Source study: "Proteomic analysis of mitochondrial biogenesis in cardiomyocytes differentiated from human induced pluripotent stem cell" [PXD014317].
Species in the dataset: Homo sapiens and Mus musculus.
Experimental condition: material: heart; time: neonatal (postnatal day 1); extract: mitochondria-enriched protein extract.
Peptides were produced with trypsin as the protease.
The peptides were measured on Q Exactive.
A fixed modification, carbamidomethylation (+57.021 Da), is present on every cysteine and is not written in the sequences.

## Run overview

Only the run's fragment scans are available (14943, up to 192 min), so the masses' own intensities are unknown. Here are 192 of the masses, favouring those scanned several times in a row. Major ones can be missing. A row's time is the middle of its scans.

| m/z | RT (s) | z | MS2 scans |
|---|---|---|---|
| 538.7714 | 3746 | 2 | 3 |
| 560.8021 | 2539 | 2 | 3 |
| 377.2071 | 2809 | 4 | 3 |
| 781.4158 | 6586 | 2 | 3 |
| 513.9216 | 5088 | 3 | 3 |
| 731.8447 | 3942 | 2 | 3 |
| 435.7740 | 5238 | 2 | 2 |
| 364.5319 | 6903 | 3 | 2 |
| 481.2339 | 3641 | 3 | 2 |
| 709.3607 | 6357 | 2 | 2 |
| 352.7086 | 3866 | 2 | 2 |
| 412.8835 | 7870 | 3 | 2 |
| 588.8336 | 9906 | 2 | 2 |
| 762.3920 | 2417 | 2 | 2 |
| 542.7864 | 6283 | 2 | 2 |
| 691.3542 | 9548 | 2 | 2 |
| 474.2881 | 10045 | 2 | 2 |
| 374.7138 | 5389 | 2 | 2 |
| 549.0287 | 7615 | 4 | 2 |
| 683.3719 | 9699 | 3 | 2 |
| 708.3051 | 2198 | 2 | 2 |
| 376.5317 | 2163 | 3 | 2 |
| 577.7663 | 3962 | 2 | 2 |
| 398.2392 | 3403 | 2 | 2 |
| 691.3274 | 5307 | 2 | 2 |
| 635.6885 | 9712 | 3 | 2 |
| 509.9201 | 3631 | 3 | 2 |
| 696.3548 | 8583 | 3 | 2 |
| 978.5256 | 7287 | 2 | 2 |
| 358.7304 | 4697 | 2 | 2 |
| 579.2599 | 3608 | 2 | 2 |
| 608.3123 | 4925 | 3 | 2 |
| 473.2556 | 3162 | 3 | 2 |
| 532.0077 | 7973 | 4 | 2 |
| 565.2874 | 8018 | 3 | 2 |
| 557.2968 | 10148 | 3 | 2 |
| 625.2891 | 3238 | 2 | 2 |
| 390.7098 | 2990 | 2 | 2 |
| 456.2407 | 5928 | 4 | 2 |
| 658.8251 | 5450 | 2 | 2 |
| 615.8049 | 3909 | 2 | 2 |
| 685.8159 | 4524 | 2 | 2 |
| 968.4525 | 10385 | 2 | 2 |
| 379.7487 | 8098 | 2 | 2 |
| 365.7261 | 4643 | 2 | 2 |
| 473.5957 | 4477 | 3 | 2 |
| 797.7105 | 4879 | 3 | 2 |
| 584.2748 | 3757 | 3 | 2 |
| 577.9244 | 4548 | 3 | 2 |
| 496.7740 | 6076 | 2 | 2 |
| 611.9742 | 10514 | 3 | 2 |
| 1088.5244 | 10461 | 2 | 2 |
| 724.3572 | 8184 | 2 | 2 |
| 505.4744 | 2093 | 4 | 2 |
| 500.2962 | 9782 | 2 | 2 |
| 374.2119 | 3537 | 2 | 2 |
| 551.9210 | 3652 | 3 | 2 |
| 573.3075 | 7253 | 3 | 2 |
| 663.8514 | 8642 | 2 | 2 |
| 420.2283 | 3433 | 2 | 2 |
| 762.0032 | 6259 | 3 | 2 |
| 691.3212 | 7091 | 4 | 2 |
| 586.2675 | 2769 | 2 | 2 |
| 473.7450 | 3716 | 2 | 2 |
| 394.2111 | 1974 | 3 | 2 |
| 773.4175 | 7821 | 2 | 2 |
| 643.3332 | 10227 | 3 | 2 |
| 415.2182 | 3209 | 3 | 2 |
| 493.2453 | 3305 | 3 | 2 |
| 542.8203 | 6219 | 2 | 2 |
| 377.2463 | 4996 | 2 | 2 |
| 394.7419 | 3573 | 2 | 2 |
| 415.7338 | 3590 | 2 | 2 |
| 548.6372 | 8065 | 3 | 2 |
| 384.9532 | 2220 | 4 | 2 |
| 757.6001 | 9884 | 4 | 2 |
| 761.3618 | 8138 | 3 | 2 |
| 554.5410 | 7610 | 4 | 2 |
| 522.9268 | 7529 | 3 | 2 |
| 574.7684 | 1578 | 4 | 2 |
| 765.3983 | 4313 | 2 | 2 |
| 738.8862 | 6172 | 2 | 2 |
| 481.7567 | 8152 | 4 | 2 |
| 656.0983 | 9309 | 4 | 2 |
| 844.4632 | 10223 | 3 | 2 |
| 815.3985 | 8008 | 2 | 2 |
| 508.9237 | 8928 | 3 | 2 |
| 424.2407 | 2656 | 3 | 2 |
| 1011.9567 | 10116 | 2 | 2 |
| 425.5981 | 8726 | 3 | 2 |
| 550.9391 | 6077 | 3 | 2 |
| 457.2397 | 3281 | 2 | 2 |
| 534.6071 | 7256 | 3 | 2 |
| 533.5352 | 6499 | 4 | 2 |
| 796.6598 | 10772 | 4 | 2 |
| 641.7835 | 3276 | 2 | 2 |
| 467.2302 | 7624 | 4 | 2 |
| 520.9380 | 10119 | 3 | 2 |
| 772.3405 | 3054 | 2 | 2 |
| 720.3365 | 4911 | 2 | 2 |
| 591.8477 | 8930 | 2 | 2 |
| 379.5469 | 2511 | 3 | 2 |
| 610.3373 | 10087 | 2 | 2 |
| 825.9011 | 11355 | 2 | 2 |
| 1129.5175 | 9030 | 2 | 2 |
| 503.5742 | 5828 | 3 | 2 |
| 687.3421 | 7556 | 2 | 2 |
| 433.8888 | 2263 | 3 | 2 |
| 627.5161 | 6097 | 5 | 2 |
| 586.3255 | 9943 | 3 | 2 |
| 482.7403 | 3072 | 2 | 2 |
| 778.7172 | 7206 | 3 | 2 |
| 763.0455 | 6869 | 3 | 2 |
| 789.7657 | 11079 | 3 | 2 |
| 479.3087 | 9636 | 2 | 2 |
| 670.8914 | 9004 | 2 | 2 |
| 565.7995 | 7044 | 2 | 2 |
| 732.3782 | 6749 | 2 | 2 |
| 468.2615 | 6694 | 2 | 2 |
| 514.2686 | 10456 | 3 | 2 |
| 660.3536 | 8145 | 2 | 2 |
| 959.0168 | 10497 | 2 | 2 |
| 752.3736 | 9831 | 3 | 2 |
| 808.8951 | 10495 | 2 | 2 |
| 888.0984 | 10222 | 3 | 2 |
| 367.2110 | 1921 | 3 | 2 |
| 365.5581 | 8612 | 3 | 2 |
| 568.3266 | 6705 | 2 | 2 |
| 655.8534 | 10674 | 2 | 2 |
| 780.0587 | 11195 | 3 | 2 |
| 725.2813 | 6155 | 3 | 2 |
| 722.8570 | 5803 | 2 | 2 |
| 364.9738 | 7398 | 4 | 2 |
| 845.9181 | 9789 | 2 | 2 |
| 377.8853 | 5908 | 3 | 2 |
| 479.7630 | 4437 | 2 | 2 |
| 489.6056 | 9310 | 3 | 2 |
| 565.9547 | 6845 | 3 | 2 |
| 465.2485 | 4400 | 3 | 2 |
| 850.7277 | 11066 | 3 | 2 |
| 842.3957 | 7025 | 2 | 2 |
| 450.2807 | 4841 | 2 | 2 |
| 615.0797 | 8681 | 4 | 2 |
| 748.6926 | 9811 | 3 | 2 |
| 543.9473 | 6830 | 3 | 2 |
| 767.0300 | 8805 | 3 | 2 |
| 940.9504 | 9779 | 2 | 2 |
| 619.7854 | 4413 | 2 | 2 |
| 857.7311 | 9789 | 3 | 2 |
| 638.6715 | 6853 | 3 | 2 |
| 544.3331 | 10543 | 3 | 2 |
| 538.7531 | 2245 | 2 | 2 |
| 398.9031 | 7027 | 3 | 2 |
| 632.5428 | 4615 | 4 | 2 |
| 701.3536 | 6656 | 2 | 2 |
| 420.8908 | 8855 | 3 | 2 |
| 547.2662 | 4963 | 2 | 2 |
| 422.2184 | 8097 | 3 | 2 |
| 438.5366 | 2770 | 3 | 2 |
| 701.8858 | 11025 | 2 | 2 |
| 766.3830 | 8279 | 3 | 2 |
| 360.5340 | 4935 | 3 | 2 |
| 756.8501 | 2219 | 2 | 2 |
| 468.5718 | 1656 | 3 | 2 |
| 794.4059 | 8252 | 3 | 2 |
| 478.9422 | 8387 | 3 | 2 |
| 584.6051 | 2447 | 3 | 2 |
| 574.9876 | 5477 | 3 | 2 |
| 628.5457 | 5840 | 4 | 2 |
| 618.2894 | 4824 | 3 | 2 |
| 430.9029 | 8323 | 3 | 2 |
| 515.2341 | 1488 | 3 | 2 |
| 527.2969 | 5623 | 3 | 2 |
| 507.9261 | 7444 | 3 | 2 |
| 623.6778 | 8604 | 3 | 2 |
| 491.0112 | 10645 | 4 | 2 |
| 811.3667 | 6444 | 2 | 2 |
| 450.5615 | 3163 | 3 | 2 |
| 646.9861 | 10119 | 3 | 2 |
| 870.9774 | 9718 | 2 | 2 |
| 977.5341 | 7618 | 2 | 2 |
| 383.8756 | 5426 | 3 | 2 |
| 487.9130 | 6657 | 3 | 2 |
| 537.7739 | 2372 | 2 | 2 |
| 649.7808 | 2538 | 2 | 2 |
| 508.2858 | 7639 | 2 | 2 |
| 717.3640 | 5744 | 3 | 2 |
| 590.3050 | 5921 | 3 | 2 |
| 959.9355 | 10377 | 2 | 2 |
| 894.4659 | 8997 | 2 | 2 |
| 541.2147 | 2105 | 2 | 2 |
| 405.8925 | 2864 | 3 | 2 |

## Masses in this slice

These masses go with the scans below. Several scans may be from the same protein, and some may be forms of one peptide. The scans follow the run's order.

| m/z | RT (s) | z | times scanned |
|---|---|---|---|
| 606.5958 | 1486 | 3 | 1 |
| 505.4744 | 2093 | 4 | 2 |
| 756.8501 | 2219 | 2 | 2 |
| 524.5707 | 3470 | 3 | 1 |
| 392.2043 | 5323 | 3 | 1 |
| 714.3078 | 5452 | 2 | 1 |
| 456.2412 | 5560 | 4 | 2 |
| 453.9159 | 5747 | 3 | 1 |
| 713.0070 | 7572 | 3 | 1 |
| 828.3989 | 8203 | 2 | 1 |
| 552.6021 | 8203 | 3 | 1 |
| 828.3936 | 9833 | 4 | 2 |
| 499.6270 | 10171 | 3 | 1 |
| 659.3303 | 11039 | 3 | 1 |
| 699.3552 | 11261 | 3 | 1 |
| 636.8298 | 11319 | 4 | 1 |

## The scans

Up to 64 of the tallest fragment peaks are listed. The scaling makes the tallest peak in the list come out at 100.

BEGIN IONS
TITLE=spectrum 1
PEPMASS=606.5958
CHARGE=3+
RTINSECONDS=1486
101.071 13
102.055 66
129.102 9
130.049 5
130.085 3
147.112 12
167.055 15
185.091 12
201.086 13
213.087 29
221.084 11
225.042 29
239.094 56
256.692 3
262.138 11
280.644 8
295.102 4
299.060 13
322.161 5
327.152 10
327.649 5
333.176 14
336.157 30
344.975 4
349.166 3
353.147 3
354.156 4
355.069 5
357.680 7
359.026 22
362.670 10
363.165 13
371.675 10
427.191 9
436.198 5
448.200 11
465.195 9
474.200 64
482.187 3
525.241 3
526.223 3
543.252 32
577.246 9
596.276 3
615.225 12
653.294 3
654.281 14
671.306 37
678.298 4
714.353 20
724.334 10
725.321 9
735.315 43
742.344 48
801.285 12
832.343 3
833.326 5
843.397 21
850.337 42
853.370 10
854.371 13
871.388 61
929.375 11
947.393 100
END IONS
Rank 1: QREEQAEPDGTEDADK (almost certain, 99%)
Protein: Myosin-6 (Myh6, Q02566)
Peaks accounted for:
- y1 +K, 147.11
- y2 +D, 262.14
- y3 +A, 333.18
- y4 +D, 448.20
- y5 +E, 577.25
- y6 +T, 678.30
- y7 +G, 735.32
- y8 +D, 850.34
- y9 +P, 947.39
- y9^2, 474.20
- b4, 543.25
- b5 +Q, 671.31
- b5^2, 336.16
- b6 +A, 742.34
- b6^2, 371.68
- b7 +E, 871.39
- b7^2, 436.20
- y1-H2O, 129.10
- y1-NH3, 130.09
- y8-H2O, 832.34
- y8-NH3, 833.33
- y9-H2O, 929.38
- y9-H2O^2, 465.20
- b4-H2O, 525.24
- b4-NH3, 526.22
- b5-H2O, 653.29
- b5-NH3, 654.28
- b5-H2O^2, 327.15
- b5-NH3^2, 327.65
- b6-H2O, 724.33
- b6-NH3, 725.32
- b6-H2O^2, 362.67
- b6-NH3^2, 363.17
- b7-H2O, 853.37
- b7-NH3, 854.37
- b7-H2O^2, 427.19
- a1, 101.07
- a6, 714.35
- a7, 843.40
- internal-PD-CO, 185.09
- internal-AE, 201.09
- internal-PD, 213.09
- internal-PDGTED, 615.23
- imm. E, 102.06

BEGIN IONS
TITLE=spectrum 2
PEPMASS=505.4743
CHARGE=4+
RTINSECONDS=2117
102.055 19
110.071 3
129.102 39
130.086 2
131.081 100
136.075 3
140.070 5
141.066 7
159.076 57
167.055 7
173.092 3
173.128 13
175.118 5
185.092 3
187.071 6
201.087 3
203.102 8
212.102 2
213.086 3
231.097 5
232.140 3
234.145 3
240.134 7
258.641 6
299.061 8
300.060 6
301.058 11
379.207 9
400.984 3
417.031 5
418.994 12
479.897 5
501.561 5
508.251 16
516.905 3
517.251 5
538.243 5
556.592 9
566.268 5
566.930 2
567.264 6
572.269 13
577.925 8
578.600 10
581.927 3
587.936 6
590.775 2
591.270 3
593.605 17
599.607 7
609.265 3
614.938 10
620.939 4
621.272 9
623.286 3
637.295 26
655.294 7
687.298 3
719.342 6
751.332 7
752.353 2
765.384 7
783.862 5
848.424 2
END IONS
Rank 1: SAETEKEM[+15.9949]ANM[+15.9949]KEEFGR (almost certain, 99%)
Protein: Myosin-6 (Myh6, Q02566)
Peaks accounted for:
- y1 +R, 175.12
- y2 +G, 232.14
- y3 +F, 379.21
- y4 +E, 508.25
- y5 +E, 637.30
- y6 +K, 765.38
- y11^2, 687.30
- y12^2 +K, 751.33
- y14^3 +TE, 577.93
- y15^3 +E, 620.94
- b2 +SA, 159.08
- y7-CH4SO, 848.42
- y11-CH4SO^2, 655.29
- y12-CH4SO^2, 719.34
- b2-H2O, 141.07
- a2, 131.08
- internal-AE-CO, 173.09
- internal-AE, 201.09
- internal-ET-CO, 203.10
- internal-ET-H2O, 213.09
- internal-ET, 231.10
- imm. E, 102.06
- y15^3 iso1, 621.27

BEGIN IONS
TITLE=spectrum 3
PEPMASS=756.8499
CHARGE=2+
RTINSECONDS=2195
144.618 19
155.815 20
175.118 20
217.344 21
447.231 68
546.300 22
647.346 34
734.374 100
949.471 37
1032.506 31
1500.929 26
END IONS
Rank 1: LSSEM[+15.9949]NTSTVNSAR (highly likely, 90%)
Protein: Lamin-B1 (Lmnb1, P14733)
Peaks accounted for:
- y1 +R, 175.12
- y4 +NSA, 447.23
- y5 +V, 546.30
- y6 +T, 647.35
- y7 +S, 734.37
- y9 +NT, 949.47
- y10-CH4SO, 1032.51

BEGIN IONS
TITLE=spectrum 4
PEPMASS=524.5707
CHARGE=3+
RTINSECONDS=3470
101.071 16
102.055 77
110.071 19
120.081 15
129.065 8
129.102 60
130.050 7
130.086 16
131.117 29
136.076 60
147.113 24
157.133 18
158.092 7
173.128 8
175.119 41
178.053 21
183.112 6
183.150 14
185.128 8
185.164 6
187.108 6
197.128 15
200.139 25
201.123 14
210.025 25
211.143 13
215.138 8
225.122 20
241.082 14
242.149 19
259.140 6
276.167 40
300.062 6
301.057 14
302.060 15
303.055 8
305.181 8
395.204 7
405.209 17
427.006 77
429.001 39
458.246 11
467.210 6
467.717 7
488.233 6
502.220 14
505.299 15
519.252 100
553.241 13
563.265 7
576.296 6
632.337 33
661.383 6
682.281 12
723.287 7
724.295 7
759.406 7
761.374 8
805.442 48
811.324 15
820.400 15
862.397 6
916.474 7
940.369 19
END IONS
Rank 1: KNM[+15.9949]YEEEINETR (almost certain, 99%)
Protein: Lamin-B1 (Lmnb1, P14733)
Peaks accounted for:
- y1 +R, 175.12
- y2 +T, 276.17
- y3 +E, 405.21
- y4 +N, 519.25
- y5 +I, 632.34
- y6 +E, 761.37
- b4, 553.24
- b5 +E, 682.28
- b6 +E, 811.32
- b7 +E, 940.37
- y1-NH3, 158.09
- y2-NH3, 259.14
- y4-NH3, 502.22
- imm. E, 102.06
- imm. Y, 136.08

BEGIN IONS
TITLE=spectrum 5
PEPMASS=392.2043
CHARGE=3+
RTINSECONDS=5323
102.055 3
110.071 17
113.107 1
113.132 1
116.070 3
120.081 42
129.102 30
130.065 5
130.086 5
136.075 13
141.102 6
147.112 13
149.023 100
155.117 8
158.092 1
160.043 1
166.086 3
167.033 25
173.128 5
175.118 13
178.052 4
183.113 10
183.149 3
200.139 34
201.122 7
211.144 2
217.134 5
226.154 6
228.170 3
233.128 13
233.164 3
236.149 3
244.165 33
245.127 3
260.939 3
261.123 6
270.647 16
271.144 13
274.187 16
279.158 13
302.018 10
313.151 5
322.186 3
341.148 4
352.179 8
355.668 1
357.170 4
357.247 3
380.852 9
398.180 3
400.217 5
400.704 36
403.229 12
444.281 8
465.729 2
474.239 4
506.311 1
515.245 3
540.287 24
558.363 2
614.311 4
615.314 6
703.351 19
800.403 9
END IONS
Rank 1: NIFPYHEVR (almost certain, 99%)
Protein: Glycogen debranching enzyme (Agl, F8VPN4)
Peaks accounted for:
- y1 +R, 175.12
- y2 +V, 274.19
- y3 +E, 403.23
- y4 +H, 540.29
- y4^2, 270.65
- y5 +Y, 703.35
- y5^2, 352.18
- y6 +P, 800.40
- y6^2, 400.70
- y7^2 +F, 474.24
- y1-NH3, 158.09
- y7-NH3^2, 465.73
- a2, 200.14
- internal-PYH, 398.18
- imm. E, 102.06
- imm. H, 110.07
- imm. F, 120.08
- imm. Y, 136.08

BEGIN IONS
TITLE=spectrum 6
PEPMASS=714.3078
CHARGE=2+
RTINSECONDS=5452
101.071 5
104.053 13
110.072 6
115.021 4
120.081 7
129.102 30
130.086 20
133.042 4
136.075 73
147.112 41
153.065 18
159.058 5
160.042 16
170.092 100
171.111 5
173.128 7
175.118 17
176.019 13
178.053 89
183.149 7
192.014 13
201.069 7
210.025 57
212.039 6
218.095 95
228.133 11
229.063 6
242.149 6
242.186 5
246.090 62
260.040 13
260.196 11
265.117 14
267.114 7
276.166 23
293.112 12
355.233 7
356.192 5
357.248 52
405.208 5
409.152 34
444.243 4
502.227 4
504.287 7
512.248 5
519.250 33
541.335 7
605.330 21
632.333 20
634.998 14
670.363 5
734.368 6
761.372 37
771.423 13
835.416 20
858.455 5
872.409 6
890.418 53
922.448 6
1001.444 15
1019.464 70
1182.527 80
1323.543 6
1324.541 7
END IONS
Against scan 4, this peptide measures about 144.09 Da lighter. Shared peaks include that scan's y1, y2, y3, y4, y5 and y6. Moved by the same mass: scan 4's b4 to 409.15 (b3 here).
Rank 1: NMYEEEINETR (almost certain, 99%)
Protein: Lamin-B1 (Lmnb1, P14733)
Peaks accounted for:
- y1 +R, 175.12
- y2 +T, 276.17
- y3 +E, 405.21
- y4 +N, 519.25
- y5 +I, 632.33
- y6 +E, 761.37
- y7 +E, 890.42
- y8 +E, 1019.46
- y9 +Y, 1182.53
- b2 +NM, 246.09
- b3 +Y, 409.15
- y4-NH3, 502.23
- y7-H2O, 872.41
- y8-H2O, 1001.44
- b2-NH3, 229.06
- a2, 218.10
- internal-IN, 228.13
- internal-YE-CO, 265.12
- internal-YE, 293.11
- imm. M, 104.05
- imm. Y, 136.08

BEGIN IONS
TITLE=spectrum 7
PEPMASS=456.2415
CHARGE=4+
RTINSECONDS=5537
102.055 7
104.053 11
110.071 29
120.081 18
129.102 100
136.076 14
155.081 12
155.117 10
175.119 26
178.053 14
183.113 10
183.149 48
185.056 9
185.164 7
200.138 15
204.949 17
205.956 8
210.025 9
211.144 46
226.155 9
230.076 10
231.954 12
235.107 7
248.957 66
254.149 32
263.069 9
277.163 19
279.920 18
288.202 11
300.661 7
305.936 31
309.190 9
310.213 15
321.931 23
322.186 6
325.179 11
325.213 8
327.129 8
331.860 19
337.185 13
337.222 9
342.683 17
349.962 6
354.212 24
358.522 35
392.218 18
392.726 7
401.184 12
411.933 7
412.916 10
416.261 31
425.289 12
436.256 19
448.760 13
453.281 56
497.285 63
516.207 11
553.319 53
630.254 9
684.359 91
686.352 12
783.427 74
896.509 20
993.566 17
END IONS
Rank 1: KAPGVM[+15.9949]DNPLVMHQLR (almost certain, 99%)
Protein: Myosin-6 (Myh6, Q02566)
Peaks accounted for:
- y1 +R, 175.12
- y2 +L, 288.20
- y3 +Q, 416.26
- y4 +H, 553.32
- y4^2, 277.16
- y5 +M, 684.36
- y5^2, 342.68
- y6 +V, 783.43
- y6^2, 392.22
- y7 +L, 896.51
- y7^2, 448.76
- y8 +P, 993.57
- y8^2, 497.29
- y8^3, 331.86
- b2 +KA, 200.14
- b4 +PG, 354.21
- b5 +V, 453.28
- b6^2 +M[+15.9949], 300.66
- b2-NH3, 183.11
- b4-NH3, 337.19
- b5-NH3, 436.26
- a5, 425.29
- internal-PG, 155.08
- internal-PL-CO, 183.15
- internal-PL, 211.14
- internal-DN, 230.08
- internal-PGV, 254.15
- internal-M[+15.9949]D, 263.07
- internal-PLV, 310.21
- internal-DNP, 327.13
- internal-PGVM[+15.9949], 401.18
- internal-PGVM[+15.9949]DN, 630.25
- imm. M, 104.05
- imm. H, 110.07

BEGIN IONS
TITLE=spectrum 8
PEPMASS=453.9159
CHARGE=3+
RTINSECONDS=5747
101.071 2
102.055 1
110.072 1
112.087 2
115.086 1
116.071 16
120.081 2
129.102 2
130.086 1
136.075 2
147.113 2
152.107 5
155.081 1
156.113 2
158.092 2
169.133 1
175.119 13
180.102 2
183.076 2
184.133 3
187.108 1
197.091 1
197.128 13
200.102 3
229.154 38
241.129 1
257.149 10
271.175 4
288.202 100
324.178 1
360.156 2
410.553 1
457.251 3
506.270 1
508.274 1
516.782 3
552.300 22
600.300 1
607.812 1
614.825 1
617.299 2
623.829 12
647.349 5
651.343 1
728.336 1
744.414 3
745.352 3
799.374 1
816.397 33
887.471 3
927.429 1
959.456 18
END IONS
Rank 1: LE[+14.0157]AQTRPFDIR (highly likely, 90%)
Protein: Myosin-6 (Myh6, Q02566)
Peaks accounted for:
- y1 +R, 175.12
- y2 +I, 288.20
- y5 +PFD, 647.35
- y5^2, 324.18
- y8^2 +QTR, 516.78
- y9^2 +A, 552.30
- y10^2 +E[+14.0157], 623.83
- b2 +LE[+14.0157], 257.15
- y1-NH3, 158.09
- y2-NH3, 271.18
- y7-NH3, 887.47
- y10-H2O^2, 614.83
- a2, 229.15
- internal-AQ, 200.10
- internal-PFD, 360.16
- internal-AQTR, 457.25
- imm. Q, 101.07
- imm. R-NH3, 112.09
- imm. F, 120.08

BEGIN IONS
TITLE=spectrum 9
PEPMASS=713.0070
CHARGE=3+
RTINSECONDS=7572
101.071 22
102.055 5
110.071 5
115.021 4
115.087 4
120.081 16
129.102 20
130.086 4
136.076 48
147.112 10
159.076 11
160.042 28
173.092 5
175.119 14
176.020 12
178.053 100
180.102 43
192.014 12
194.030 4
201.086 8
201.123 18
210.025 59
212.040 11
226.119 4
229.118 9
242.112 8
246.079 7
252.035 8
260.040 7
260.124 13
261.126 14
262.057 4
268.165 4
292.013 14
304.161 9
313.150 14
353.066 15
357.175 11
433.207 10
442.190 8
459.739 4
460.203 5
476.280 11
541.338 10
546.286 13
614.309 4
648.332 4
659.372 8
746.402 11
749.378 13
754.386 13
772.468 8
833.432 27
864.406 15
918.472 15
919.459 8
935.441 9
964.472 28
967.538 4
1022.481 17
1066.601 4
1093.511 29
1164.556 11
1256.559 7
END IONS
Rank 1: LM[+15.9949]ATLFSTYASADTGDSGKGK (almost certain, 99%)
Protein: Myosin-6 (Myh6, Q02566)
Peaks accounted for:
- y1 +K, 147.11
- y5, 476.28
- y7 +GD, 648.33
- y8 +T, 749.38
- y9 +D, 864.41
- y10 +A, 935.44
- y11 +S, 1022.48
- y12 +A, 1093.51
- y13 +Y, 1256.56
- b2 +LM[+15.9949], 261.13
- b4 +AT, 433.21
- b5 +L, 546.29
- y1-H2O, 129.10
- y1-NH3, 130.09
- b3-CH4SO, 268.17
- imm. F, 120.08
- imm. Y, 136.08
Probably co-isolated: TGTAEMSSILEER [z=2] - b2 159.08, y1 175.12, b3 260.12, y2 304.16, b5 460.20, y5 659.37, y6 746.40, y7 833.43, y8 964.47, y10 1164.56

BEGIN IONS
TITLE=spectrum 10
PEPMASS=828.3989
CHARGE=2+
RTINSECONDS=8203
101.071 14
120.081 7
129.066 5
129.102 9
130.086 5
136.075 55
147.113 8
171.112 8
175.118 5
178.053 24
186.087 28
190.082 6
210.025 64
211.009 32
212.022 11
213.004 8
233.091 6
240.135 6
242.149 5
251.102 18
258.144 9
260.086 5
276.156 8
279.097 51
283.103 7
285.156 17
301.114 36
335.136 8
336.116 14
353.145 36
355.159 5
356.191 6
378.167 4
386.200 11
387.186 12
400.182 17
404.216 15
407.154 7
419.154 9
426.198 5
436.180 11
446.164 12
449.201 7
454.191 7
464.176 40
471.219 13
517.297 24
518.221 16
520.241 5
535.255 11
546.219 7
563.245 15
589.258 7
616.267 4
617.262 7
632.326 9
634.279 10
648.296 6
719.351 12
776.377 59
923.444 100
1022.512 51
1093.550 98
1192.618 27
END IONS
Rank 1: YDGQVAVFGSDLQEK (almost certain, 99%)
Protein: Ubiquitin-like modifier-activating enzyme 1 (UBA1, P22314, Homo sapiens) (or a close relative)
Peaks accounted for:
- y1 +K, 147.11
- y2 +E, 276.16
- y3 +Q, 404.22
- y4 +L, 517.30
- y5 +D, 632.33
- y6 +S, 719.35
- y7 +G, 776.38
- y8 +F, 923.44
- y9 +V, 1022.51
- y10 +A, 1093.55
- y11 +V, 1192.62
- b2 +YD, 279.10
- b3 +G, 336.12
- b4 +Q, 464.18
- b5 +V, 563.25
- b6 +A, 634.28
- y1-H2O, 129.10
- y1-NH3, 130.09
- y2-H2O, 258.14
- y3-H2O, 386.20
- y3-NH3, 387.19
- b4-H2O, 446.16
- b5-NH3, 546.22
- b6-H2O, 616.27
- a2, 251.10
- a4, 436.18
- internal-VA, 171.11
- internal-GQ, 186.09
- internal-LQ, 242.15
- internal-GSD, 260.09
- internal-GQV, 285.16
- internal-DGQ, 301.11
- internal-GQVA, 356.19
- internal-DGQV, 400.18
- internal-FGSD, 407.15
- imm. Q, 101.07
- imm. F, 120.08
- imm. Y, 136.08

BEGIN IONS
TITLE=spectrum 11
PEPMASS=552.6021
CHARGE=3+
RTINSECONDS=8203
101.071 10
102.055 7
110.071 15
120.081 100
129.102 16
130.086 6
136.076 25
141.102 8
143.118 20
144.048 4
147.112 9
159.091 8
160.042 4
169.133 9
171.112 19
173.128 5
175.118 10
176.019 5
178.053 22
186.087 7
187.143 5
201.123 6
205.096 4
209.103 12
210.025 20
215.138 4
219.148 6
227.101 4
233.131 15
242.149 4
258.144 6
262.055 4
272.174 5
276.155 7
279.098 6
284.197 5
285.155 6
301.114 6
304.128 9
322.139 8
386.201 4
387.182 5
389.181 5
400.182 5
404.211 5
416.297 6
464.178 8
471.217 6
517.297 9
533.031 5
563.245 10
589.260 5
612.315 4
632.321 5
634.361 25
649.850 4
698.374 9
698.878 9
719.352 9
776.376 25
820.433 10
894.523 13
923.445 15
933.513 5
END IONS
Same neutral mass as scan 10, in a different charge state and at about the same time. Recurring here: scan 10's y1, y2, y3, y4, y5, y6, y7 and y8.
Rank 1: YDGQVAVFGSDLQEK (almost certain, 99%)
Protein: Ubiquitin-like modifier-activating enzyme 1 (UBA1, P22314, Homo sapiens) (or a close relative)
Peaks accounted for:
- y1 +K, 147.11
- y2 +E, 276.16
- y3 +Q, 404.21
- y4 +L, 517.30
- y5 +D, 632.32
- y6 +S, 719.35
- y7 +G, 776.38
- y8 +F, 923.45
- b2 +YD, 279.10
- b4 +GQ, 464.18
- b5 +V, 563.25
- y1-H2O, 129.10
- y1-NH3, 130.09
- y2-H2O, 258.14
- y3-H2O, 386.20
- y3-NH3, 387.18
- internal-GQV, 285.16
- internal-DGQ, 301.11
- internal-DGQV, 400.18
- imm. Q, 101.07
- imm. E, 102.06
- imm. F, 120.08
- imm. Y, 136.08

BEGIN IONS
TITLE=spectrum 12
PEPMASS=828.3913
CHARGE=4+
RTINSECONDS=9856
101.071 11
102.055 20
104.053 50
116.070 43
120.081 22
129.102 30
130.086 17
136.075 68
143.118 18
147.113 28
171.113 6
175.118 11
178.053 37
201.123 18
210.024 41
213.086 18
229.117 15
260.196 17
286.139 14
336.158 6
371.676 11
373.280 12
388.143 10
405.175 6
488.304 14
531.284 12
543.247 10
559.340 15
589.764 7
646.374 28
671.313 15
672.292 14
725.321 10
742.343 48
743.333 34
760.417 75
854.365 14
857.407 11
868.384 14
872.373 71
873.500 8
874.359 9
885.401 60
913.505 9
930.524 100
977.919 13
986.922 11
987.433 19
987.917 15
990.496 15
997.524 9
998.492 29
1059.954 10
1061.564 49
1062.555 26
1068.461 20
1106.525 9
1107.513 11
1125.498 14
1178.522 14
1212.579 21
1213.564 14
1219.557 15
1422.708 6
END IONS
Relative to scan 1, this peptide measures about 1492.77 Da heavier. Recurring here: scan 1's b4, b5, b5^2, b6, b6^2 and y1.
Rank 1: QREEQAEPDGTEDADKSAYLM[+15.9949]GLNSADLLK (more likely than not, 65%); QREEQAEP[+15.9949]DGTEDADKSAYLMGLNSADLLK (less likely, 25%)
Protein: Myosin-6 (Myh6, Q02566)
Fragments explained for the leading candidate:
- y1 +K, 147.11
- y2 +L, 260.20
- y3 +L, 373.28
- y4 +D, 488.30
- y5 +A, 559.34
- y6 +S, 646.37
- y7 +N, 760.42
- y8 +L, 873.50
- y9 +G, 930.52
- b4, 543.25
- b5 +Q, 671.31
- b5^2, 336.16
- b6 +A, 742.34
- b6^2, 371.68
- y1-H2O, 129.10
- y1-NH3, 130.09
- y9-NH3, 913.51
- b6-NH3, 725.32
- b7-NH3, 854.37
- a1, 101.07
- internal-NSAD, 388.14
- imm. E, 102.06
- imm. M, 104.05
- imm. Y, 136.08

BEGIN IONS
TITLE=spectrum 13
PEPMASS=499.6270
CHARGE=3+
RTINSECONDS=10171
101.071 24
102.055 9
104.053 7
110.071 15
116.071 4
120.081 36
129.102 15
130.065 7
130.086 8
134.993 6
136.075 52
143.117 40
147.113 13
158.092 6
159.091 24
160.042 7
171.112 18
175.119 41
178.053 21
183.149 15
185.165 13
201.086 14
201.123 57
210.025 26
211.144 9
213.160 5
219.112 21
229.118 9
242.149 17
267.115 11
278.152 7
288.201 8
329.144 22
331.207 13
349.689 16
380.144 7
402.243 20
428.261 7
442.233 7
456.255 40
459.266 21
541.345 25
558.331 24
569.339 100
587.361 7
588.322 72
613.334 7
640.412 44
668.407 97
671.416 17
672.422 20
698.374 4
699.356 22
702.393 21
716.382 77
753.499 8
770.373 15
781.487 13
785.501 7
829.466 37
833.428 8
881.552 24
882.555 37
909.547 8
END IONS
Rank 1: RDALLVIQWNIR (almost certain, 99%)
Protein: Myosin-6 (Myh6, Q02566)
Peaks accounted for:
- y1 +R, 175.12
- y2 +I, 288.20
- y3 +N, 402.24
- y4 +W, 588.32
- y5 +Q, 716.38
- y6 +I, 829.47
- b4, 456.26
- b5 +L, 569.34
- b6 +V, 668.41
- b7 +I, 781.49
- b8 +Q, 909.55
- y1-NH3, 158.09
- y5-NH3, 699.36
- a4, 428.26
- a5, 541.35
- a6, 640.41
- a7, 753.50
- internal-LV-CO, 185.17
- internal-LV, 213.16
- imm. Q, 101.07
- imm. W, 159.09
Probably co-isolated: AVAEQIPLLVQGVR [z=3] - b2 171.11, b3 242.15, y3 331.21, y4 459.27, y5 558.33, y6 671.42, y8 881.55

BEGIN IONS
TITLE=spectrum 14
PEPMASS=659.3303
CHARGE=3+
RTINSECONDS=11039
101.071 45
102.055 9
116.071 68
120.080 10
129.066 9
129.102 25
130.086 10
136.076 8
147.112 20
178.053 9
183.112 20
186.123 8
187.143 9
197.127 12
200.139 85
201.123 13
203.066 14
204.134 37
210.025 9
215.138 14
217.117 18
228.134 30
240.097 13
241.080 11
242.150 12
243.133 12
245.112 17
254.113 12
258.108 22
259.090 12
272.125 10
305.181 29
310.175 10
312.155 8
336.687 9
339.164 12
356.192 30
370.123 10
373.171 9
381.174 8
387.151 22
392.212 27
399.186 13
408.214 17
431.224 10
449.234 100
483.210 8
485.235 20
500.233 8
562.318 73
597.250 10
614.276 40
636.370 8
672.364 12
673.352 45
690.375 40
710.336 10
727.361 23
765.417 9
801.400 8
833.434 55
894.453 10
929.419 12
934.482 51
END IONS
Rank 1: NLQEEISDLTDQVSLSGK (almost certain, 99%)
Protein: Myosin-7B (Myh7b, A2AQP0)
Peaks accounted for:
- y1 +K, 147.11
- y2 +G, 204.13
- y8, 833.43
- y9 +T, 934.48
- b2 +NL, 228.13
- b3 +Q, 356.19
- b4 +E, 485.24
- b5 +E, 614.28
- b6 +I, 727.36
- b8 +SD, 929.42
- y1-H2O, 129.10
- y1-NH3, 130.09
- y2-H2O, 186.12
- y8-H2O^2, 408.21
- b3-NH3, 339.16
- b5-NH3, 597.25
- b6-NH3, 710.34
- a2, 200.14
- internal-QEE, 387.15
- internal-LQEE, 500.23
- imm. Q, 101.07
- imm. E, 102.06

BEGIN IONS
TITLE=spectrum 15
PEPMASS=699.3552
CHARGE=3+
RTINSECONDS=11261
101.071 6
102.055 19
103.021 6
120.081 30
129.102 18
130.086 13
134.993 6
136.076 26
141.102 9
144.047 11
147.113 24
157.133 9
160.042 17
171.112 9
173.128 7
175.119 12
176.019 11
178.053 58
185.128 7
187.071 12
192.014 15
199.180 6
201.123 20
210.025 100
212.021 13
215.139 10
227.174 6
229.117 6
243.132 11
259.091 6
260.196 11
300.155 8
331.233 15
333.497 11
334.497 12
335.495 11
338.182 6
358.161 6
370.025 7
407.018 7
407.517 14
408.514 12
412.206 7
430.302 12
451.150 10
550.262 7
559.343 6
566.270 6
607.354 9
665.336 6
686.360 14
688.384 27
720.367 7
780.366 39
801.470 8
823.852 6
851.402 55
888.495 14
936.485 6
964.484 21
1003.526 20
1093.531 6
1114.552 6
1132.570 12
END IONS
Rank 1: FRDFVDALEDSLEEVALK (almost certain, 99%)
Protein: Pre-B-cell leukemia transcription factor-interacting protein 1 (Pbxip1, Q3TVI8)
Peaks accounted for:
- y1 +K, 147.11
- y2 +L, 260.20
- y3 +A, 331.23
- y4 +V, 430.30
- y5 +E, 559.34
- y6 +E, 688.38
- y7 +L, 801.47
- y8 +S, 888.50
- y9 +D, 1003.53
- y10 +E, 1132.57
- b4, 566.27
- b5 +V, 665.34
- b6 +D, 780.37
- b7 +A, 851.40
- b8 +L, 964.48
- b9 +E, 1093.53
- y1-H2O, 129.10
- y1-NH3, 130.09
- y10-H2O, 1114.55
- a8, 936.49
- internal-DAL, 300.16
- internal-LED, 358.16
- imm. E, 102.06
- imm. F, 120.08

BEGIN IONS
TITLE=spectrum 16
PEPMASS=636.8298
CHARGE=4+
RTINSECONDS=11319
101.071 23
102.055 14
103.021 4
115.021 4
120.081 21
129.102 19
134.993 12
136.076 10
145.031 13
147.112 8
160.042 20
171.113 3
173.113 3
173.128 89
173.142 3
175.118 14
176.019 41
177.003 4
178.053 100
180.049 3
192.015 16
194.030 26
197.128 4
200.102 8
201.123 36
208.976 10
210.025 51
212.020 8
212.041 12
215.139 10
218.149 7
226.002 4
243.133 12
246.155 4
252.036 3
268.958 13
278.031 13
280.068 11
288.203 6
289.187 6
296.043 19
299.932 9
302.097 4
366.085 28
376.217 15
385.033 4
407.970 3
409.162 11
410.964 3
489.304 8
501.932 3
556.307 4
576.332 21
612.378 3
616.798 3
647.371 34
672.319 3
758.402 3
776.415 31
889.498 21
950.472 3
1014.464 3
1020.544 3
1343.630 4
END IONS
Rank 1: SLEGDLEDLKDQIAQLEASLSAAK (highly likely, 90%)
Protein: Lamin-B1 (Lmnb1, P14733)
Peaks accounted for:
- y1 +K, 147.11
- y2 +A, 218.15
- y3 +A, 289.19
- y4 +S, 376.22
- y5 +L, 489.30
- y6 +S, 576.33
- y7 +A, 647.37
- y8 +E, 776.42
- y9 +L, 889.50
- b2 +SL, 201.12
- b12, 1343.63
- b12^2, 672.32
- y1-H2O, 129.10
- y8-H2O, 758.40
- a2, 173.13
- internal-EGD, 302.10
- imm. Q, 101.07
- imm. E, 102.06

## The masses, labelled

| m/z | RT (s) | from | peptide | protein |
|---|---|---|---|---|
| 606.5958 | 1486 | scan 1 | QREEQAEPDGTEDADK | Myh6 |
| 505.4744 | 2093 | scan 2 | SAETEKEM[+15.9949]ANM[+15.9949]KEEFGR | Myh6 |
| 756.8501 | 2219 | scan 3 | LSSEM[+15.9949]NTSTVNSAR | Lmnb1 |
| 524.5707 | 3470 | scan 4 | KNM[+15.9949]YEEEINETR | Lmnb1 |
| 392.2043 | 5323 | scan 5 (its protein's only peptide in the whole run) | NIFPYHEVR | Agl (rests on one peptide) |
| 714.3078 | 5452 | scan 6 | NMYEEEINETR | Lmnb1 |
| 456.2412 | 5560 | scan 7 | KAPGVM[+15.9949]DNPLVMHQLR | Myh6 |
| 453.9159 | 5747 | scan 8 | LE[+14.0157]AQTRPFDIR | Myh6 |
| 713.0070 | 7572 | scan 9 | LM[+15.9949]ATLFSTYASADTGDSGKGK | Myh6 |
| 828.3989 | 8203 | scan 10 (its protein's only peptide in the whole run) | YDGQVAVFGSDLQEK | UBA1 (or a close relative) (rests on one peptide) |
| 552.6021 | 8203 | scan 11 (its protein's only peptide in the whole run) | YDGQVAVFGSDLQEK | UBA1 (or a close relative) (rests on one peptide) |
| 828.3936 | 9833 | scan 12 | QREEQAEPDGTEDADKSAYLM[+15.9949]GLNSADLLK (site uncertain) | Myh6 |
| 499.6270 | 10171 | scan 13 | RDALLVIQWNIR | Myh6 |
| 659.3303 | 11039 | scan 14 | NLQEEISDLTDQVSLSGK | Myh7b |
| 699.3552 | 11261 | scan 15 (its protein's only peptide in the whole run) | FRDFVDALEDSLEEVALK | Pbxip1 (rests on one peptide) |
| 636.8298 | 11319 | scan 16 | SLEGDLEDLKDQIAQLEASLSAAK | Lmnb1 |

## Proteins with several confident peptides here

- Scans 1, 2, 7, 8, 9, 12 and 13: 7 peptides of Myosin-6 (Myh6, Q02566). These scans cover residues 24-34, 369-398, 617-637, 681-696, 810-821 and 844-860 of its 1938 residues.
- Scans 3, 4, 6 and 16: 4 peptides of Lamin-B1 (Lmnb1, P14733). These scans cover residues 159-182, 210-221 and 278-291 of its 588 residues.